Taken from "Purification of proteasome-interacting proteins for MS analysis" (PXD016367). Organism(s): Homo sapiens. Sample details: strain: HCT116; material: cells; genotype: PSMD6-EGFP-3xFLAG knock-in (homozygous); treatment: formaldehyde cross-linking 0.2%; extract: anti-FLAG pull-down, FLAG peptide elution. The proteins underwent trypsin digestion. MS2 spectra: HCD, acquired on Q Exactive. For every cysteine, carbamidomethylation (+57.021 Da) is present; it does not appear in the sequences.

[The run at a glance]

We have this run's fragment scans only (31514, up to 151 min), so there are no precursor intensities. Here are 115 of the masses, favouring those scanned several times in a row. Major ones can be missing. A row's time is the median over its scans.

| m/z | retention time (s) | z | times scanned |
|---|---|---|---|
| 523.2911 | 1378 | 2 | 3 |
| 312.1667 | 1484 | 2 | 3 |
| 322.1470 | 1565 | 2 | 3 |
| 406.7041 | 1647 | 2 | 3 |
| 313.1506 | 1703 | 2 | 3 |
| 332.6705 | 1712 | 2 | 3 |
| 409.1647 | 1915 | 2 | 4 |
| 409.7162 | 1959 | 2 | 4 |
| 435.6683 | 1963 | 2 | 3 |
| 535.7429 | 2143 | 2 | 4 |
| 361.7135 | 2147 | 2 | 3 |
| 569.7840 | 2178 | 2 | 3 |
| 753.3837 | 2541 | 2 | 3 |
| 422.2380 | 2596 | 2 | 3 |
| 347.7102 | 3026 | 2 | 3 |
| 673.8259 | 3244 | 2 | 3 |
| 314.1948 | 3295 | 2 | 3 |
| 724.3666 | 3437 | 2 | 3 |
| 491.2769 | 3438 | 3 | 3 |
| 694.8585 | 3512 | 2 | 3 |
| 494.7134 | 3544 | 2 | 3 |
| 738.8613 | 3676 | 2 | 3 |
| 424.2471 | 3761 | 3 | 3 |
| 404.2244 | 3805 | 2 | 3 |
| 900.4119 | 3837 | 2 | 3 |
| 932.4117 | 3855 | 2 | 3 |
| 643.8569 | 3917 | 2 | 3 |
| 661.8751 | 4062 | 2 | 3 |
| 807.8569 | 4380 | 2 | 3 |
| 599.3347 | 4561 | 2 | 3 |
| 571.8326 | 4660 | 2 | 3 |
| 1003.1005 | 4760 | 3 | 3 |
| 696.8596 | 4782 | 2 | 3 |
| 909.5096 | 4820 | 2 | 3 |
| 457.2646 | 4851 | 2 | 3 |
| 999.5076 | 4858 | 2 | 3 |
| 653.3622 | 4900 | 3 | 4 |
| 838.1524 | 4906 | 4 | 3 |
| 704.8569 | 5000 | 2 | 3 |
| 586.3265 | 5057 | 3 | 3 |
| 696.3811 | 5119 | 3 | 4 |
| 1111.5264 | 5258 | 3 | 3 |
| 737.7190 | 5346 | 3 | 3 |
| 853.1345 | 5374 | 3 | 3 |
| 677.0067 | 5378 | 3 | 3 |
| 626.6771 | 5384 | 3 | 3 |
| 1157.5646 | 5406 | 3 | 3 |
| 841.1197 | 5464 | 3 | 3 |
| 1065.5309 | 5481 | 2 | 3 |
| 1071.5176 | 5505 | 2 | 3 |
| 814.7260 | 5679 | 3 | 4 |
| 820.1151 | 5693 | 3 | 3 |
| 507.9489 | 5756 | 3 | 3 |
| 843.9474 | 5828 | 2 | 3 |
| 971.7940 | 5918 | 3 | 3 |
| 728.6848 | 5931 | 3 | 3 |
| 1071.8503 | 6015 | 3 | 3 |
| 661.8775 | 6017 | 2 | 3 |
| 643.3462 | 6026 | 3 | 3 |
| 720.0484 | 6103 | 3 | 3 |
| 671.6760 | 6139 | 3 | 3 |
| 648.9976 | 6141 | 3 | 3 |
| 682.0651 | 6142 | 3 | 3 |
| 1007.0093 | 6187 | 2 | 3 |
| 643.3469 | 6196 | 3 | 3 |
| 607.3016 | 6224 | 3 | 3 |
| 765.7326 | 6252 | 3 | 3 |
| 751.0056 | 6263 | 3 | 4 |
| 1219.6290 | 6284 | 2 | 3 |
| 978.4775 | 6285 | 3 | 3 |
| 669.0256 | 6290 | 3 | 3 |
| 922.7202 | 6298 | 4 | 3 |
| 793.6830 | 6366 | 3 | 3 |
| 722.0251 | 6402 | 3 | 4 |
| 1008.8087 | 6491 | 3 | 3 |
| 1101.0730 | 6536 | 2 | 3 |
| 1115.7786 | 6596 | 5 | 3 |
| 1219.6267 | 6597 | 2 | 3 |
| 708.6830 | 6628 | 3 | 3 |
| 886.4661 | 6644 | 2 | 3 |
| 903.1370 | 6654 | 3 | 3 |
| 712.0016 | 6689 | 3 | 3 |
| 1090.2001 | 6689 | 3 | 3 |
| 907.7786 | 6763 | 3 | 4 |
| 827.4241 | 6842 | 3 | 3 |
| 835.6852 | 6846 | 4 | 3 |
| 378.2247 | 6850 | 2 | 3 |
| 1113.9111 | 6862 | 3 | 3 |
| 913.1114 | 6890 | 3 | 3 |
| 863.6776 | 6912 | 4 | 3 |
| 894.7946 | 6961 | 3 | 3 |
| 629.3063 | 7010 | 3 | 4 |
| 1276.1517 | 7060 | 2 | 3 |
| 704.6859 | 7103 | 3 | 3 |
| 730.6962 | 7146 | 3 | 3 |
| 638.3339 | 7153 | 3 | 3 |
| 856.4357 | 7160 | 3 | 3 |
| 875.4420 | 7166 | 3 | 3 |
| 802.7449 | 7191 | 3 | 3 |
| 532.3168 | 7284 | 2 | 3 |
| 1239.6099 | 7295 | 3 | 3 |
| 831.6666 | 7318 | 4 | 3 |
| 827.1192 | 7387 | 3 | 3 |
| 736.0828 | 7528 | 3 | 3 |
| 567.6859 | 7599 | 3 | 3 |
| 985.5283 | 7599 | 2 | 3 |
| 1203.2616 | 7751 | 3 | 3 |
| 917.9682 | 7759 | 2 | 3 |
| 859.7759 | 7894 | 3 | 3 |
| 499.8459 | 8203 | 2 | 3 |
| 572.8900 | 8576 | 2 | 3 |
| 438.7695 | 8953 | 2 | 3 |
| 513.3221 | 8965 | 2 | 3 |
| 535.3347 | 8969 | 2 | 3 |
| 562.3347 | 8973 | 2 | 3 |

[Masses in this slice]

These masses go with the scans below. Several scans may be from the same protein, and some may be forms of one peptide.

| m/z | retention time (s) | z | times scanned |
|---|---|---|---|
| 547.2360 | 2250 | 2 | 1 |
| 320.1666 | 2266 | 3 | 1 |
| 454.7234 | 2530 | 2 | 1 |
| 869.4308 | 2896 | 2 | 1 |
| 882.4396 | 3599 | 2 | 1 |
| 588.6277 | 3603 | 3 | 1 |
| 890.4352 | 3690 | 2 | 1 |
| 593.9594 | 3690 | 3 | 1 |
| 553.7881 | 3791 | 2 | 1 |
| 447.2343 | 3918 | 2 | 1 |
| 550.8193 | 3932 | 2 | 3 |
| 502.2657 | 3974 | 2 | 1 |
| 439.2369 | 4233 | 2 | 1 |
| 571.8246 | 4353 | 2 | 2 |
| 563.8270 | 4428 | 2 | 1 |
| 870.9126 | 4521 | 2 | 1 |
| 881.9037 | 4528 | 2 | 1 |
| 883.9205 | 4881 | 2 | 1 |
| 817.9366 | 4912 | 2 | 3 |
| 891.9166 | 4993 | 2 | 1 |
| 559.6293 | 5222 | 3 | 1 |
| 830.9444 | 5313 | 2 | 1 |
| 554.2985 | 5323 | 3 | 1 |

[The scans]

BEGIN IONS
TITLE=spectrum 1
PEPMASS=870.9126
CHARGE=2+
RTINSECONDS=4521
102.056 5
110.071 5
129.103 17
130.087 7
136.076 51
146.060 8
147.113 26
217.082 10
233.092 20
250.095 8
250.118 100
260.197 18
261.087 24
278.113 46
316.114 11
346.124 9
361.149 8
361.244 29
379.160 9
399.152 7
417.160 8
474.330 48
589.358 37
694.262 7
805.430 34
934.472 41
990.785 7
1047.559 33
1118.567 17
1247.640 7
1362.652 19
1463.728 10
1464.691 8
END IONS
Top candidate: NYTDEAIETDDLTIK (prob. 99%)
Labelled peaks: imm(E) = 102.06, y1-H2O = 129.10, y1-NH3 = 130.09, imm(Y) = 136.08, y1 = 147.11, internal TD = 217.08, a2 = 250.12, y2 = 260.20, b2-NH3 = 261.09, b2 = 278.11, internal DEA = 316.11, internal TDE = 346.12, b3-H2O = 361.15, y3 = 361.24, b3 = 379.16, internal TDEA = 417.16, y4 = 474.33, y5 = 589.36, b6 = 694.26, y7 = 805.43, y8 = 934.47, y9 = 1047.56, y11 = 1247.64, y12 = 1362.65, y13 = 1463.73

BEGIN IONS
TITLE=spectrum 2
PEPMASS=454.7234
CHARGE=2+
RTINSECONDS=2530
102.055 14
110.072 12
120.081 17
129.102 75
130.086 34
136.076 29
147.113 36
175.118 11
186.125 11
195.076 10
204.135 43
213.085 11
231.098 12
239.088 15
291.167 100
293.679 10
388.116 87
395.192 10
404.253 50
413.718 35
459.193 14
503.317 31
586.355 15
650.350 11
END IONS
Top candidate: EEM(ox)VLSGK (prob. 99%)
Labelled peaks: a1 = 102.06, y1-H2O = 129.10, y1-NH3 = 130.09, y1 = 147.11, y2-H2O = 186.13, y2 = 204.14, a2 = 231.10, y3 = 291.17, b3-H2O = 388.12, y4 = 404.25, y5 = 503.32, y6-CH4SO = 586.36, y6 = 650.35

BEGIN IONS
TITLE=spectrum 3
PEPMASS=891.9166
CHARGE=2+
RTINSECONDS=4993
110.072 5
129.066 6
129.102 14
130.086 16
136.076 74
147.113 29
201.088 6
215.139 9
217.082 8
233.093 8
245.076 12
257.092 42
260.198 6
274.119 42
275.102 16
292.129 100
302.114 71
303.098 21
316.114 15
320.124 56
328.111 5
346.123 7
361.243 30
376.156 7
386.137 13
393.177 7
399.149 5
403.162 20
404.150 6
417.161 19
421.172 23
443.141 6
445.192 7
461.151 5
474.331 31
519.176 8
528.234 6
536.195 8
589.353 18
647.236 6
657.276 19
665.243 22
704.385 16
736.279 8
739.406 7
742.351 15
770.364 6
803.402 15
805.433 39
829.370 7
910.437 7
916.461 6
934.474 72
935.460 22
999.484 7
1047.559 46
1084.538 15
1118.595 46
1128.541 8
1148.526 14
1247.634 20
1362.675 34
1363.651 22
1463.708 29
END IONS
Against scan 1, the neutral mass is about 42.01 Da heavier. Shared peaks include that scan's y4, y5, y7, y8, y9, y11, y12 and y13. Shifted by that mass: that scan's b2 to 320.12, b3 to 421.17, b6 to 736.28.
Top candidate: (ac)-NYTDEAIETDDLTIK (prob. 55%); alternatively something unlisted (prob. 45%)
Labelled peaks: a1 = 129.07, y1-H2O = 129.10, y1-NH3 = 130.09, imm(Y) = 136.08, y1 = 147.11, internal EA = 201.09, internal LT = 215.14, internal TD = 217.08, internal DE = 245.08, y2 = 260.20, a2 = 292.13, b2-H2O = 302.11, b2-NH3 = 303.10, internal DEA = 316.11, b2 = 320.12, internal TDE-H2O = 328.11, internal TDE = 346.12, y3 = 361.24, a3 = 393.18, b3-H2O = 403.16, b3-NH3 = 404.15, internal TDEA = 417.16, b3 = 421.17, internal TDDL = 445.19, internal ETDD = 461.15, y4 = 474.33, b4-NH3 = 519.18, b4 = 536.20, y5 = 589.35, b5-H2O = 647.24, b5 = 665.24, y6 = 704.39, b6 = 736.28, y7 = 805.43, y8-H2O = 916.46, y8 = 934.47, y9 = 1047.56, y10 = 1118.60, y11 = 1247.63, y12 = 1362.68, y13 = 1463.71

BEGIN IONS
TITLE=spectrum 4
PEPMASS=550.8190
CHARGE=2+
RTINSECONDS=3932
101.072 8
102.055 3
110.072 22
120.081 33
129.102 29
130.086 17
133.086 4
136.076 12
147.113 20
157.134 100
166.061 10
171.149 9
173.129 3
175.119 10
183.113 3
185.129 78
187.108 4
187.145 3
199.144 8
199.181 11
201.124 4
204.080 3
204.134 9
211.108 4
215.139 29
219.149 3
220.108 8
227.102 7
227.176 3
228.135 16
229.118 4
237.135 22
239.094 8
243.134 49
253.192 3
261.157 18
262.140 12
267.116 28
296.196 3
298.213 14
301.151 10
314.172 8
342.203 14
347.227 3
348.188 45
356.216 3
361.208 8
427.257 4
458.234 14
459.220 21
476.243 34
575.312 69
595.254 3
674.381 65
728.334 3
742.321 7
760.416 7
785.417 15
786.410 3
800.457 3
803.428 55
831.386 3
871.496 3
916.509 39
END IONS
Top candidate: ALLEVVQSGGK (prob. 99%)
Labelled peaks: imm(Q) = 101.07, imm(E) = 102.06, y1-H2O = 129.10, y1-NH3 = 130.09, y1 = 147.11, a2 = 157.13, internal VV-CO = 171.15, b2 = 185.13, y2-NH3 = 187.11, internal VV = 199.14, internal LL-CO = 199.18, internal EV-CO = 201.12, y2 = 204.13, internal EV-H2O = 211.11, internal LE-CO = 215.14, internal LL = 227.18, internal VQ = 228.14, internal EV = 229.12, internal LE = 243.13, y3 = 261.16, b3 = 298.21, internal LEV = 342.20, y4 = 348.19, internal LLE = 356.22, b4 = 427.26, y5-H2O = 458.23, y5-NH3 = 459.22, y5 = 476.24, y6 = 575.31, y7 = 674.38, y8-H2O = 785.42, y8 = 803.43, y9 = 916.51

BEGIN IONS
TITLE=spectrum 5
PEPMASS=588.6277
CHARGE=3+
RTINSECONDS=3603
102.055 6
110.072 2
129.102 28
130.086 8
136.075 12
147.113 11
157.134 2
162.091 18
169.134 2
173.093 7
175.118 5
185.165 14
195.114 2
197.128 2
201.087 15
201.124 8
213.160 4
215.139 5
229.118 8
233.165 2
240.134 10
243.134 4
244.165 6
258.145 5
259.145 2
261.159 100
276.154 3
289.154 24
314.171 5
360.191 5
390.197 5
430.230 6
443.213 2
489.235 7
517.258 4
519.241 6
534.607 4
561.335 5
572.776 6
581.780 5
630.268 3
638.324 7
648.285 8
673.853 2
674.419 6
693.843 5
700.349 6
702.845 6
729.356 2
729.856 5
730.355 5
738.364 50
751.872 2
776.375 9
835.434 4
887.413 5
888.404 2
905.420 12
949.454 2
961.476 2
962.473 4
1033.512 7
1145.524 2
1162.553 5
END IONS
Top candidate: (+26)-YVAEIEKEKEENEK (prob. 80%); alternatively something unlisted (prob. 20%)
Labelled peaks: imm(E) = 102.06, y1-H2O = 129.10, y1-NH3 = 130.09, imm(Y) = 136.08, y1 = 147.11, a1 = 162.09, internal AE-CO = 173.09, internal AE = 201.09, internal EI-CO = 215.14, internal EI = 243.13, y2-H2O = 258.15, a2 = 261.16, y2 = 276.15, b2 = 289.15, internal AEI = 314.17, b3 = 360.19, y3 = 390.20, b7^2 = 430.23, internal AEIE = 443.21, b4 = 489.24, y8^2 = 517.26, y4 = 519.24, y9-H2O^2 = 572.78, y9^2 = 581.78, y5-H2O = 630.27, y10^2 = 638.32, y5 = 648.29, y11-H2O^2 = 693.84, y11^2 = 702.85, y12-H2O^2 = 729.36, y12-NH3^2 = 729.86, y12-NH3^2+i = 730.36, y12^2 = 738.36, y6 = 776.38, y7-H2O = 887.41, y7-NH3 = 888.40, y7 = 905.42, y8 = 1033.51, y9-NH3 = 1145.52, y9 = 1162.55

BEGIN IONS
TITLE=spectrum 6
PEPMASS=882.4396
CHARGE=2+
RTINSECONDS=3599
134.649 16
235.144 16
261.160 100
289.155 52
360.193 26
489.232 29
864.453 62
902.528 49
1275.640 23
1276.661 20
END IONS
Top candidate: (+26)-YVAEIEKEKEENEK (prob. 40%); alternatively something unlisted (prob. 60%)
Labelled peaks: a2 = 261.16, b2 = 289.16, b3 = 360.19, b4 = 489.23, y10 = 1275.64

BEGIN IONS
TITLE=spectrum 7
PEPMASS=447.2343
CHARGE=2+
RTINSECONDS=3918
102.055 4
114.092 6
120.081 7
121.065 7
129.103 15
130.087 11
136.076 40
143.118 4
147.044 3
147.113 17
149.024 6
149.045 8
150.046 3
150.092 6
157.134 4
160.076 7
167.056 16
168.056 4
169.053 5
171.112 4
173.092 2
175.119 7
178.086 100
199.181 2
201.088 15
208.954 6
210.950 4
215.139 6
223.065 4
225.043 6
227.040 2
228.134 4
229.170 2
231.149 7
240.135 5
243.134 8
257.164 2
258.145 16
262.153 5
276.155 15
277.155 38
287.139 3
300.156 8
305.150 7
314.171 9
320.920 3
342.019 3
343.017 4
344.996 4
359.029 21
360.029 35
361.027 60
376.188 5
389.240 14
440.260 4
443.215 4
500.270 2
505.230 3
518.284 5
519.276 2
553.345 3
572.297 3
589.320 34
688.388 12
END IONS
Top candidate: (ac)-YVAEIEK (prob. 90%)
Labelled peaks: imm(E) = 102.06, y1-H2O = 129.10, y1-NH3 = 130.09, imm(Y) = 136.08, internal VA-CO = 143.12, y1 = 147.11, internal VA = 171.11, internal AE-CO = 173.09, a1 = 178.09, internal AE = 201.09, internal EI-CO = 215.14, internal EI = 243.13, y2-H2O = 258.15, y2 = 276.16, a2 = 277.16, b2-H2O = 287.14, internal VAE = 300.16, b2 = 305.15, internal AEI = 314.17, b3 = 376.19, y3 = 389.24, internal AEIE = 443.22, y4-H2O = 500.27, b4 = 505.23, y4 = 518.28, y5-NH3 = 572.30, y5 = 589.32, y6 = 688.39

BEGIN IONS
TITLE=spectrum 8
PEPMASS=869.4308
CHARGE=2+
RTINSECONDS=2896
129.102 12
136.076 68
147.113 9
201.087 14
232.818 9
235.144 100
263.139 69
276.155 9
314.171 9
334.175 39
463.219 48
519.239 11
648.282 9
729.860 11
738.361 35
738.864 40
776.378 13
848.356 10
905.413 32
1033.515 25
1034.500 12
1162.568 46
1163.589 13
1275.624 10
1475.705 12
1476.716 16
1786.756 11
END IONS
Top candidate: YVAEIEKEKEENEK (prob. 99%)
Labelled peaks: y1-H2O = 129.10, imm(Y) = 136.08, y1 = 147.11, internal AE = 201.09, a2 = 235.14, b2 = 263.14, y2 = 276.16, internal AEI = 314.17, b3 = 334.18, b4 = 463.22, y4 = 519.24, y5 = 648.28, y12^2 = 738.36, y12^2+i = 738.86, y6 = 776.38, y7 = 905.41, y8 = 1033.52, y9 = 1162.57, y12 = 1475.71, y12+i = 1476.72

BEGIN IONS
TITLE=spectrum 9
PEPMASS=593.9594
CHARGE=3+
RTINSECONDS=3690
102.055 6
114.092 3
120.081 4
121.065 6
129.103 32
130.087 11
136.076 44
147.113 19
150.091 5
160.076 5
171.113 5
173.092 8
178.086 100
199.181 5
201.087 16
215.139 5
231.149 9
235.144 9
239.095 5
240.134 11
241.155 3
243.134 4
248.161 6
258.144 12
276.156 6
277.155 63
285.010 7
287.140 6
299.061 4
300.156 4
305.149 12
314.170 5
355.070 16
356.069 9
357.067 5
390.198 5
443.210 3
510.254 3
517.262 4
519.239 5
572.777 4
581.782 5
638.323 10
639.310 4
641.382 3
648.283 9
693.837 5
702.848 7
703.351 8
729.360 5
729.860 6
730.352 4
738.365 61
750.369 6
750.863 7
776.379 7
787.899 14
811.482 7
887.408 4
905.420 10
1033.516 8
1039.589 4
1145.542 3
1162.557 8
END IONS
Against scan 8, the neutral mass is about 42.01 Da heavier. The peaks in common include that scan's y2, y4, y5, y6, y7, y8, y9 and y12^2. Shifted by that mass: scan 8's b2 to 305.15.
Top candidate: (ac)-YVAEIEKEKEENEK (prob. 85%); alternatively something unlisted (prob. 15%)
Labelled peaks: imm(E) = 102.06, y1-H2O = 129.10, y1-NH3 = 130.09, imm(Y) = 136.08, y1 = 147.11, internal VA = 171.11, internal AE-CO = 173.09, a1 = 178.09, internal AE = 201.09, internal EI-CO = 215.14, internal EI = 243.13, y2-H2O = 258.14, y2 = 276.16, a2 = 277.16, b2-H2O = 287.14, internal VAE = 300.16, b2 = 305.15, internal AEI = 314.17, y3 = 390.20, internal AEIE = 443.21, y8^2 = 517.26, y4 = 519.24, y9-H2O^2 = 572.78, y9^2 = 581.78, y10^2 = 638.32, y5 = 648.28, y11-H2O^2 = 693.84, y11^2 = 702.85, y11^2+i = 703.35, y12-H2O^2 = 729.36, y12-H2O^2+i = 729.86, y12^2 = 738.37, y6 = 776.38, y13^2 = 787.90, y7-H2O = 887.41, y7 = 905.42, y8 = 1033.52, y9-NH3 = 1145.54, y9 = 1162.56

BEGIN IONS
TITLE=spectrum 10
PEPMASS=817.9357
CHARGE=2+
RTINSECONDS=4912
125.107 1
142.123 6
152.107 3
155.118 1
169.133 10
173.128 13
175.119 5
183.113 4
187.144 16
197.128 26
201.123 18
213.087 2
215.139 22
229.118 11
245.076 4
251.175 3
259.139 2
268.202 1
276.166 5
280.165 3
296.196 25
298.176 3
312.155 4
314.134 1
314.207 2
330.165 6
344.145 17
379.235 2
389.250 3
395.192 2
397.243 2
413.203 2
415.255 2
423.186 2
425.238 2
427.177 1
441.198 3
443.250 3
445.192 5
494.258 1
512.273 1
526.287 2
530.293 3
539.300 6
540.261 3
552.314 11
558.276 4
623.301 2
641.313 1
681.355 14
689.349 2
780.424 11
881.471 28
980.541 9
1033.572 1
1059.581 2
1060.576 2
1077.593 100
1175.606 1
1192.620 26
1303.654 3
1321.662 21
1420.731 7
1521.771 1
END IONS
Top candidate: LTVEDPVTVEYITR (prob. 99%)
Labelled peaks: internal TV-CO = 173.13, y1 = 175.12, internal TV-H2O = 183.11, a2 = 187.14, b2-H2O = 197.13, internal TV = 201.12, internal DP = 213.09, b2 = 215.14, internal VE = 229.12, internal ED = 245.08, y2-NH3 = 259.14, y2 = 276.17, internal PVT-H2O = 280.17, b3-H2O = 296.20, internal PVT = 298.18, internal DPV = 312.16, b3 = 314.21, internal TVE = 330.17, internal VED = 344.15, y3 = 389.25, internal PVTV = 397.24, internal DPVT = 413.20, a4 = 415.26, b4-H2O = 425.24, internal VEDP = 441.20, b4 = 443.25, internal TVED = 445.19, internal PVTVE = 526.29, y9-H2O^2 = 530.29, y9^2 = 539.30, b5-H2O = 540.26, y4 = 552.31, b5 = 558.28, y5 = 681.36, internal PVTVEY = 689.35, y6 = 780.42, y7 = 881.47, y8 = 980.54, y9-H2O = 1059.58, y9-NH3 = 1060.58, y9 = 1077.59, y10 = 1192.62, y11-H2O = 1303.65, y11 = 1321.66, y12 = 1420.73, y13 = 1521.77

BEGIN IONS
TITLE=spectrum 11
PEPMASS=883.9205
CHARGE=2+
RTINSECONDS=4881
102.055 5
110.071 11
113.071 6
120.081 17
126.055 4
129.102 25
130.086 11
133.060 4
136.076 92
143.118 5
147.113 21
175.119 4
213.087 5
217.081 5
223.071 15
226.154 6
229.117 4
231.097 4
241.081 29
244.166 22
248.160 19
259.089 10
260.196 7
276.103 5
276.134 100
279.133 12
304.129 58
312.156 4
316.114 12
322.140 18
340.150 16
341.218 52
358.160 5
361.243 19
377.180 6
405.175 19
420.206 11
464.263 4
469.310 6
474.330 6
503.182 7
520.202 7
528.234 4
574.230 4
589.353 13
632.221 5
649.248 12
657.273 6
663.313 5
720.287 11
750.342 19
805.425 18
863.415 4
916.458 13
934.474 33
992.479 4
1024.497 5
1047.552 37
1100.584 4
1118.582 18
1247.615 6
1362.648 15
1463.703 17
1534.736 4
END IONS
Relative to scan 1, the neutral mass is about 26.02 Da heavier. Recurring here: scan 1's y4, y5, y7, y8, y9, y11, y12 and y13. Moved by the same mass: scan 1's b2 to 304.13, b3 to 405.18, b6 to 720.29.
Top candidate: (+26)-NYTDEAIETDDLTIK (prob. 85%); alternatively something unlisted (prob. 15%)
Labelled peaks: imm(E) = 102.06, a1 = 113.07, y1-H2O = 129.10, y1-NH3 = 130.09, imm(Y) = 136.08, y1 = 147.11, internal ET-H2O = 213.09, internal TD = 217.08, internal DL = 229.12, internal ET = 231.10, y2 = 260.20, a2 = 276.13, b2 = 304.13, internal DEA = 316.11, y3 = 361.24, a3 = 377.18, b3 = 405.18, y4 = 474.33, b4-NH3 = 503.18, b4 = 520.20, y5 = 589.35, b5-NH3 = 632.22, b5 = 649.25, b6 = 720.29, y7 = 805.43, y8-H2O = 916.46, y8 = 934.47, y9 = 1047.55, y10-H2O = 1100.58, y10 = 1118.58, y11 = 1247.62, y12 = 1362.65, y13 = 1463.70

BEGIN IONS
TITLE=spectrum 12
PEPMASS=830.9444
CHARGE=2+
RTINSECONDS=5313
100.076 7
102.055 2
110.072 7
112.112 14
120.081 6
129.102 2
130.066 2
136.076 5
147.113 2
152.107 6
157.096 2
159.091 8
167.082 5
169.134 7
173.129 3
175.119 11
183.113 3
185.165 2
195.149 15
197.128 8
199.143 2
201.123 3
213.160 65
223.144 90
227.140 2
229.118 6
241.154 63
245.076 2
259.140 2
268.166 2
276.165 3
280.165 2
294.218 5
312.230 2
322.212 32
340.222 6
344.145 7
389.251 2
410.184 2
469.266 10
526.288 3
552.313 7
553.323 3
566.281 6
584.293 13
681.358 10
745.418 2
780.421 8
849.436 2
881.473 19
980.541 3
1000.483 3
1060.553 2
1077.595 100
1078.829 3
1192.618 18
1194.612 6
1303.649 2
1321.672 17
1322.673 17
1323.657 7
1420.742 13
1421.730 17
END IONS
Relative to scan 10, this peptide measures about 26.02 Da heavier. The peaks in common include that scan's y1, y2, y3, y4, y9, y10, y11 and y12. Shifted by that mass: that scan's b2 to 241.15, b3 to 340.22, b4 to 469.27, b5 to 584.29.
Top candidate: (+26)-LTVEDPVTVEYITR (prob. 85%); alternatively something unlisted (prob. 15%)
Labelled peaks: imm(E) = 102.06, a1 = 112.11, imm(Y) = 136.08, internal PV-CO = 169.13, internal TV-CO = 173.13, y1 = 175.12, internal TV-H2O = 183.11, internal PV = 197.13, internal TV = 201.12, a2 = 213.16, b2-H2O = 223.14, internal VE = 229.12, b2 = 241.15, internal ED = 245.08, y2-NH3 = 259.14, y2 = 276.17, a3 = 312.23, b3-H2O = 322.21, b3 = 340.22, internal VED = 344.15, y3 = 389.25, b4 = 469.27, internal PVTVE = 526.29, y4 = 552.31, b5-H2O = 566.28, b5 = 584.29, b6 = 681.36, b7 = 780.42, b8 = 881.47, b9 = 980.54, y9-NH3 = 1060.55, y9 = 1077.60, y10 = 1192.62, y11-H2O = 1303.65, y11 = 1321.67, y11+i = 1322.67, y12 = 1420.74

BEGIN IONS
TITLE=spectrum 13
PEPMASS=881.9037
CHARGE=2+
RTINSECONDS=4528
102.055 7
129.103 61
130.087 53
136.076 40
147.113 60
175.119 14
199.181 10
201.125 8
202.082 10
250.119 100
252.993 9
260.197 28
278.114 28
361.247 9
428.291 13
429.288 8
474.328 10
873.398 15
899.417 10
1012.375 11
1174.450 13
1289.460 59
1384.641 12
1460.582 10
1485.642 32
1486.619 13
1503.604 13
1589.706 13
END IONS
Against scan 1, this peptide measures about 21.98 Da heavier. Shared peaks include that scan's b2, y1, y2, y3 and y4. Shifted by that mass: that scan's y12 to 1384.64.
Top candidate: NYTDEAIETDDLTIK with a sodium ion in place of a proton (+21.982 Da) (unlocalised) (prob. 90%)
Labelled peaks: imm(E) = 102.06, y1-H2O = 129.10, y1-NH3 = 130.09, imm(Y) = 136.08, y1 = 147.11, a2 = 250.12, y2 = 260.20, b2 = 278.11, y3 = 361.25, y4 = 474.33, precursor-NH3^2 = 873.40, b10 = 1174.45, b11 = 1289.46, y12 = 1384.64, b13 = 1503.60

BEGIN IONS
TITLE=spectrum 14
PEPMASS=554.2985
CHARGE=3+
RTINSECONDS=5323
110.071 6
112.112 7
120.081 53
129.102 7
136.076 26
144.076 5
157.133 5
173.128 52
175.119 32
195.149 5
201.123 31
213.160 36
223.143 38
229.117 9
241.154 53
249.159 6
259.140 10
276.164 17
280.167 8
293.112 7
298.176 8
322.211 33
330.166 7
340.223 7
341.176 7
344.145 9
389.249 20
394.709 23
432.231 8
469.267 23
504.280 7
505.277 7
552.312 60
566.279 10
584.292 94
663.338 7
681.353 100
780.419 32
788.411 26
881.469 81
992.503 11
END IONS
Same neutral mass as scan 12, at another charge and at about the same time. Shared peaks include that scan's b5, b6, b7, b8, y1, y2, y3 and y4.
Top candidate: (+26)-LTVEDPVTVEYITR (prob. 90%)
Labelled peaks: a1 = 112.11, imm(Y) = 136.08, internal TV-CO = 173.13, y1 = 175.12, internal TV = 201.12, a2 = 213.16, b2-H2O = 223.14, internal VE = 229.12, b2 = 241.15, y2-NH3 = 259.14, y2 = 276.16, internal PVT-H2O = 280.17, internal EY = 293.11, internal PVT = 298.18, b3-H2O = 322.21, internal TVE = 330.17, b3 = 340.22, y5^2 = 341.18, internal VED = 344.15, y3 = 389.25, y7-H2O^2 = 432.23, b4 = 469.27, y4 = 552.31, b5-H2O = 566.28, b5 = 584.29, b6-H2O = 663.34, b6 = 681.35, b7 = 780.42, b8 = 881.47

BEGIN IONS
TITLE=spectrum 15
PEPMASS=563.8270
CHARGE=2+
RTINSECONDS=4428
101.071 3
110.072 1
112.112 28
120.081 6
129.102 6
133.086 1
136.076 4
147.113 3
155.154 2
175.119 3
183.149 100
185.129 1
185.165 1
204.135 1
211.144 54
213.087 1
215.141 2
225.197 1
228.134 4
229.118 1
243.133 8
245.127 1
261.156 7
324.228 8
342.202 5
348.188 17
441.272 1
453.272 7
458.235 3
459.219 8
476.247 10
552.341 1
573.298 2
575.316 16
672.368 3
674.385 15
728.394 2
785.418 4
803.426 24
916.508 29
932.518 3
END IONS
Relative to scan 4, this peptide measures about 26.02 Da heavier. Recurring here: that scan's y2, y3, y4, y5, y6, y7, y8 and y9. Shifted by that mass: that scan's b2 to 211.14, b3 to 324.23, b4 to 453.27.
Top candidate: (+26)-ALLEVVQSGGK (prob. 85%); alternatively something unlisted (prob. 15%)
Labelled peaks: imm(Q) = 101.07, y1-H2O = 129.10, y1 = 147.11, a2 = 183.15, y2 = 204.14, b2 = 211.14, internal LE-CO = 215.14, internal VQ = 228.13, internal EV = 229.12, internal LE = 243.13, y3 = 261.16, b3 = 324.23, internal LEV = 342.20, y4 = 348.19, internal LEVV = 441.27, b4 = 453.27, y5-H2O = 458.24, y5-NH3 = 459.22, y5 = 476.25, b5 = 552.34, y6 = 575.32, y7 = 674.39, y8-H2O = 785.42, y8 = 803.43, y9 = 916.51

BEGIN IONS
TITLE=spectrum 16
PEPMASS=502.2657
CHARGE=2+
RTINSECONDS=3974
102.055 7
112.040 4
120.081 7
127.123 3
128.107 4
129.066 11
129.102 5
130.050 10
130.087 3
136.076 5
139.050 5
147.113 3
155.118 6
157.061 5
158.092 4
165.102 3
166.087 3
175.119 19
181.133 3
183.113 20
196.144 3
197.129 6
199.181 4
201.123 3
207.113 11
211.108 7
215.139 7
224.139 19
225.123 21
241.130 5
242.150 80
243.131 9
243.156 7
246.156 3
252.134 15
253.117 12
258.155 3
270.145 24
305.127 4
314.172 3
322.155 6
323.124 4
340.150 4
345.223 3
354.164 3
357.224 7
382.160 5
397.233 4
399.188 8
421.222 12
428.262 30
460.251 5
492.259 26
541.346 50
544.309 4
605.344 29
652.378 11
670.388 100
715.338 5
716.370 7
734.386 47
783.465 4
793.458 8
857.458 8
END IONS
Top candidate: (ac)-NIELAVM(ox)R (prob. 75%); alternatively something unlisted (prob. 25%)
Labelled peaks: imm(E) = 102.06, a1 = 129.07, b1 = 157.06, y1-NH3 = 158.09, y1 = 175.12, a2 = 242.15, b2-H2O = 252.13, b2-NH3 = 253.12, y2-CH4SO = 258.16, b2 = 270.15, y2-NH3 = 305.13, internal ELA = 314.17, y2 = 322.16, y3-CH4SO = 357.22, b3-NH3 = 382.16, b3 = 399.19, y3 = 421.22, y4-CH4SO = 428.26, y4 = 492.26, y5-CH4SO = 541.35, y5 = 605.34, y6-CH4SO = 670.39, y6-H2O = 716.37, y6 = 734.39

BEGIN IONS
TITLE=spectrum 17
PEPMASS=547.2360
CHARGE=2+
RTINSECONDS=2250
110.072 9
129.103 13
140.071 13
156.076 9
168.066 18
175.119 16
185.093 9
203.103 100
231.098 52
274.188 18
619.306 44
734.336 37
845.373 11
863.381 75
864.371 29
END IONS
Top candidate: TEEDSEEVR (prob. 99%)
Labelled peaks: y1 = 175.12, a2 = 203.10, b2 = 231.10, y2 = 274.19, y5 = 619.31, y6 = 734.34, y7-H2O = 845.37, y7 = 863.38

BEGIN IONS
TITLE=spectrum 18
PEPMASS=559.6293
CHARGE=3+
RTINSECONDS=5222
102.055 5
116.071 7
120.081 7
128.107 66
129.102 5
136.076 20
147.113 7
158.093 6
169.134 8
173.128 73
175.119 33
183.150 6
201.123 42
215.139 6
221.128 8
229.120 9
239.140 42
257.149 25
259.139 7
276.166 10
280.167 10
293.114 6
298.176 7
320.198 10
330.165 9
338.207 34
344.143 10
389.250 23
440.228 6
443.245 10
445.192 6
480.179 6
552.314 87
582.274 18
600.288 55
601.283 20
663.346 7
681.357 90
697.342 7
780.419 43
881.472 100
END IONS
Relative to scan 10, the neutral mass is about 42.01 Da heavier. Recurring here: scan 10's y1, y2, y3, y4, y5, y6 and y7. Moved by the same mass: that scan's b2 to 257.15, b5 to 600.29.
Top candidate: (ac)-LTVEDPVTVEYITR (prob. 85%); alternatively something unlisted (prob. 15%)
Labelled peaks: imm(E) = 102.06, a1 = 128.11, imm(Y) = 136.08, y1-NH3 = 158.09, internal TV-CO = 173.13, y1 = 175.12, internal TV = 201.12, internal IT = 215.14, internal VE = 229.12, b2-H2O = 239.14, b2 = 257.15, y2-NH3 = 259.14, y2 = 276.17, internal PVT-H2O = 280.17, internal EY = 293.11, internal PVT = 298.18, internal TVE = 330.17, b3-H2O = 338.21, internal VED = 344.14, y3 = 389.25, internal TVED = 445.19, y4 = 552.31, b5-H2O = 582.27, b5 = 600.29, y5-H2O = 663.35, y5 = 681.36, b6 = 697.34, y6 = 780.42, y7 = 881.47

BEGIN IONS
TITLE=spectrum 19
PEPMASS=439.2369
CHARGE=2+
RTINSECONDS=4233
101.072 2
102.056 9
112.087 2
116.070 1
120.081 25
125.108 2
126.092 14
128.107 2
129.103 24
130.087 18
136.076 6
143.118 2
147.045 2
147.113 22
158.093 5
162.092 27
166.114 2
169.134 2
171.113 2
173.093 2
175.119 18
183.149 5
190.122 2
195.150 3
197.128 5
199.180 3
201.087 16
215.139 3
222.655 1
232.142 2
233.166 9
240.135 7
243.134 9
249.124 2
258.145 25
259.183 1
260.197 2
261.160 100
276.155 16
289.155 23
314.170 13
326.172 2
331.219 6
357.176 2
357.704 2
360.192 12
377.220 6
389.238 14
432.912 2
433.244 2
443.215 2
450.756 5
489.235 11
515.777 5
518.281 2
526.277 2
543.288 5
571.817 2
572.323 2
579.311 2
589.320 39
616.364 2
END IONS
Relative to scan 7, this peptide measures about 15.99 Da lighter. Recurring here: scan 7's y1, y2, y3, y4 and y5. Moved by the same mass: that scan's b2 to 289.16, b3 to 360.19, b4 to 489.24.
Top candidate: (+26)-YVAEIEK (prob. 85%); alternatively something unlisted (prob. 15%)
Labelled peaks: imm(E) = 102.06, y1-H2O = 129.10, y1-NH3 = 130.09, imm(Y) = 136.08, internal VA-CO = 143.12, y1 = 147.11, a1 = 162.09, internal VA = 171.11, internal AE-CO = 173.09, internal AE = 201.09, internal EI-CO = 215.14, internal EI = 243.13, y2-H2O = 258.15, a2 = 261.16, y2 = 276.16, b2 = 289.16, internal AEI = 314.17, b3 = 360.19, y3 = 389.24, internal AEIE = 443.22, b4 = 489.24, y4 = 518.28, y5 = 589.32

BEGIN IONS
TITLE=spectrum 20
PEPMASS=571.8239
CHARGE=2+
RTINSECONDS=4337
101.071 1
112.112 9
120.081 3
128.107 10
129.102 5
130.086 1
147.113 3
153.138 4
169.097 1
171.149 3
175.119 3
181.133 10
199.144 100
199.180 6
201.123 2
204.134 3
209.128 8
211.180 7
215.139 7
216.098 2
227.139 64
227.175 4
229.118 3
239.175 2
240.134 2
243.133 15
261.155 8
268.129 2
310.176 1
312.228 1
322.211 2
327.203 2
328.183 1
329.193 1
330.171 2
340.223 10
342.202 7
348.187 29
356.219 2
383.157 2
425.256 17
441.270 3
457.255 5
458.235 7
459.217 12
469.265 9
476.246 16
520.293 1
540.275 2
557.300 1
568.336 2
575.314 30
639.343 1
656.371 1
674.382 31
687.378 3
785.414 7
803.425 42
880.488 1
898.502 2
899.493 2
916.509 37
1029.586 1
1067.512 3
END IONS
Compared with scan 4, this peptide measures about 42.01 Da heavier. Recurring here: that scan's y2, y3, y4, y5, y6, y7, y8 and y9. Moved by the same mass: scan 4's b2 to 227.14, b3 to 340.22, b4 to 469.27.
Top candidate: (ac)-ALLEVVQSGGK (prob. 75%); alternatively something unlisted (prob. 25%)
Labelled peaks: imm(Q) = 101.07, y1-H2O = 129.10, y1-NH3 = 130.09, y1 = 147.11, a2 = 199.14, internal LL-CO = 199.18, internal EV-CO = 201.12, y2 = 204.13, b2-H2O = 209.13, internal LE-CO = 215.14, internal QS = 216.10, b2 = 227.14, internal LL = 227.18, internal EV = 229.12, internal LE = 243.13, y3 = 261.16, a3 = 312.23, b3-H2O = 322.21, internal VVQ = 327.20, b3 = 340.22, internal LEV = 342.20, y4 = 348.19, internal LLE = 356.22, a4 = 441.27, y5-H2O = 458.24, y5-NH3 = 459.22, b4 = 469.27, y5 = 476.25, y6-H2O = 557.30, b5 = 568.34, y6 = 575.31, y7-H2O = 656.37, y7 = 674.38, y8-H2O = 785.41, y8 = 803.43, y9-H2O = 898.50, y9 = 916.51, y10 = 1029.59

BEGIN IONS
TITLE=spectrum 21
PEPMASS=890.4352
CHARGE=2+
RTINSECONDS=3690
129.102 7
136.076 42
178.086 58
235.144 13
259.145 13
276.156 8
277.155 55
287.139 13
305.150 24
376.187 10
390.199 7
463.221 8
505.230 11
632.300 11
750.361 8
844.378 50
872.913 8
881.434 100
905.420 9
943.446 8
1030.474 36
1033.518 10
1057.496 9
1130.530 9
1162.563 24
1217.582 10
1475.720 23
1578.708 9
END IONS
The same neutral mass as scan 9, in a different charge state and at about the same time. Shared peaks include scan 9's b2, y2, y3, y7, y8 and y9.
Top candidate: (ac)-YVAEIEKEKEENEK (prob. 75%); alternatively something unlisted (prob. 25%)
Labelled peaks: y1-H2O = 129.10, imm(Y) = 136.08, a1 = 178.09, y2 = 276.16, a2 = 277.16, b2-H2O = 287.14, b2 = 305.15, b3 = 376.19, y3 = 390.20, b4 = 505.23, precursor-H2O^2 = 881.43, y7 = 905.42, y8 = 1033.52, y9 = 1162.56, y12 = 1475.72

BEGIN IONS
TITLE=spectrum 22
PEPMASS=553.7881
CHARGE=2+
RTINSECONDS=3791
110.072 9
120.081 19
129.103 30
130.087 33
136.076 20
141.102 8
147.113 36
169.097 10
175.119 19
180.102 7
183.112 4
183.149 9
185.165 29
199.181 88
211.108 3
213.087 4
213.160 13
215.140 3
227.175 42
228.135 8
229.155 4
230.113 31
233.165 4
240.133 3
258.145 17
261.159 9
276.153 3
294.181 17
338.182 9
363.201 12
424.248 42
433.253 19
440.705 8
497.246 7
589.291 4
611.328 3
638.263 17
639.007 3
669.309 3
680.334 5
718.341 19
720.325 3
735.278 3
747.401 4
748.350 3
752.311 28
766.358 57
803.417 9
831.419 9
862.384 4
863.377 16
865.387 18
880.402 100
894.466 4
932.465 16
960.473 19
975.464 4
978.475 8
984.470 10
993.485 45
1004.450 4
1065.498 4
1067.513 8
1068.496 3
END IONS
Top candidate: ILNPEEIEK, carrying a sodium ion in place of a proton (+21.982 Da) at an undetermined site (prob. 90%)
Labelled peaks: y1-H2O = 129.10, y1-NH3 = 130.09, y1 = 147.11, a2 = 199.18, b2 = 227.18, internal LN = 228.14, y2-H2O = 258.15, y2 = 276.15, y7^2 = 440.71, y8^2 = 497.25, b5 = 589.29, y5 = 669.31, b6 = 718.34, y6-H2O = 748.35, y6 = 766.36, b7 = 831.42, y7-H2O = 862.38, y7-NH3 = 863.38, y7 = 880.40, a8 = 932.47, b8 = 960.47, y8-H2O = 975.46, y8 = 993.49

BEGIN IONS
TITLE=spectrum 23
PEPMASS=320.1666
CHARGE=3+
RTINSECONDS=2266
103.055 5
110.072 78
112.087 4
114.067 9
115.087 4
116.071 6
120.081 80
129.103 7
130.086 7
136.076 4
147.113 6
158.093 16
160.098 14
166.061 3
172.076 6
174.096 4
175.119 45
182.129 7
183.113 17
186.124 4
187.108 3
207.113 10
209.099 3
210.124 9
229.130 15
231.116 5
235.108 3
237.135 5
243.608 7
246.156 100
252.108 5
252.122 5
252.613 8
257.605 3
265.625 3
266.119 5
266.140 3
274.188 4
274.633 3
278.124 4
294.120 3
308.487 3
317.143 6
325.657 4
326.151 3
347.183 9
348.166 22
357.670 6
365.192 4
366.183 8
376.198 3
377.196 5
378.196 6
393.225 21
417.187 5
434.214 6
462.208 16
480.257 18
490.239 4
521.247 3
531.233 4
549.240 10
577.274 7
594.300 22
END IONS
Top candidate: QVHNSFAR (prob. 99%)
Labelled peaks: imm(H) = 110.07, imm(R-NH3) = 112.09, imm(F) = 120.08, y1-NH3 = 158.09, b3-H2O^2 = 174.10, y1 = 175.12, internal SF-CO = 207.11, b2-H2O = 210.12, y2-NH3 = 229.13, b4-H2O^2 = 231.12, internal SF = 235.11, internal VH = 237.14, y2 = 246.16, internal HN = 252.11, b5-H2O^2 = 274.63, b3-H2O = 347.18, b3-NH3 = 348.17, y6-NH3^2 = 357.67, b3 = 365.19, y6^2 = 366.18, y3-NH3 = 376.20, y3 = 393.23, b4-NH3 = 462.21, y4 = 480.26, b5-NH3 = 549.24, y5-NH3 = 577.27, y5 = 594.30

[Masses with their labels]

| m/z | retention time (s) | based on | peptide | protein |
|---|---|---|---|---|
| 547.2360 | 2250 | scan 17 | TEEDSEEVR | CDC37 |
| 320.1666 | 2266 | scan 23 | QVHNSFAR | UCHL5 |
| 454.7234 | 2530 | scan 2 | EEM(ox)VLSGK | ACTR6 |
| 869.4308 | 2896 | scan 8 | YVAEIEKEKEENEK | PSMA7 |
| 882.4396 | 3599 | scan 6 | (+26)-YVAEIEKEKEENEK (only a guess) | PSMA7, if the peptide is right |
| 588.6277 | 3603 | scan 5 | (+26)-YVAEIEKEKEENEK (uncertain) | PSMA7, if the peptide is right |
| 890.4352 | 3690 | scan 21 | (ac)-YVAEIEKEKEENEK (uncertain) | PSMA7, if the peptide is right |
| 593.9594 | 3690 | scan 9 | (ac)-YVAEIEKEKEENEK | PSMA7 |
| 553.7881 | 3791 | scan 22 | ILNPEEIEK + a sodium ion in place of a proton (+21.982 Da) (site open) | PSMA7 |
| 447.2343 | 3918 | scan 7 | (ac)-YVAEIEK | PSMA7 |
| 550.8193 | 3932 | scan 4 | ALLEVVQSGGK | PSMA7 (or a close relative) |
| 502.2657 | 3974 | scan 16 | (ac)-NIELAVM(ox)R (uncertain) | PSMA7, if the peptide is right |
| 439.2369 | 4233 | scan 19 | (+26)-YVAEIEK | PSMA7 |
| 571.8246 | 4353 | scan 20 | (ac)-ALLEVVQSGGK (uncertain) | PSMA7 (or a close relative), if the peptide is right |
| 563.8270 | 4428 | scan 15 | (+26)-ALLEVVQSGGK | PSMA7 (or a close relative) |
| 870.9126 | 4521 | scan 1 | NYTDEAIETDDLTIK | PSMA7 |
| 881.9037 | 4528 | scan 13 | NYTDEAIETDDLTIK + a sodium ion in place of a proton (+21.982 Da) (site open) | PSMA7 |
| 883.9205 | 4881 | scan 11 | (+26)-NYTDEAIETDDLTIK | PSMA7 |
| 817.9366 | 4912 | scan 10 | LTVEDPVTVEYITR | PSMA7 (or a close relative) |
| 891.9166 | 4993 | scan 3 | (ac)-NYTDEAIETDDLTIK (uncertain) | PSMA7, if the peptide is right |
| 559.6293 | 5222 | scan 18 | (ac)-LTVEDPVTVEYITR | PSMA7 (or a close relative) |
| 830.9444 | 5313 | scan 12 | (+26)-LTVEDPVTVEYITR | PSMA7 (or a close relative) |
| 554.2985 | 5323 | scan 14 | (+26)-LTVEDPVTVEYITR | PSMA7 (or a close relative) |

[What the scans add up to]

- Scans 1, 4, 7, 8, 9, 10, 11, 12, 13, 14, 15, 18, 19 and 22: 6 peptides of Proteasome subunit alpha type-7 (PSMA7, O14818). These scans cover residues 96-109, 175-189, 194-204 and 219-241 of its 248 residues. 2 of the peptides could also come from a close relative. Scans 3, 5, 6, 16, 20 and 21 may belong here too.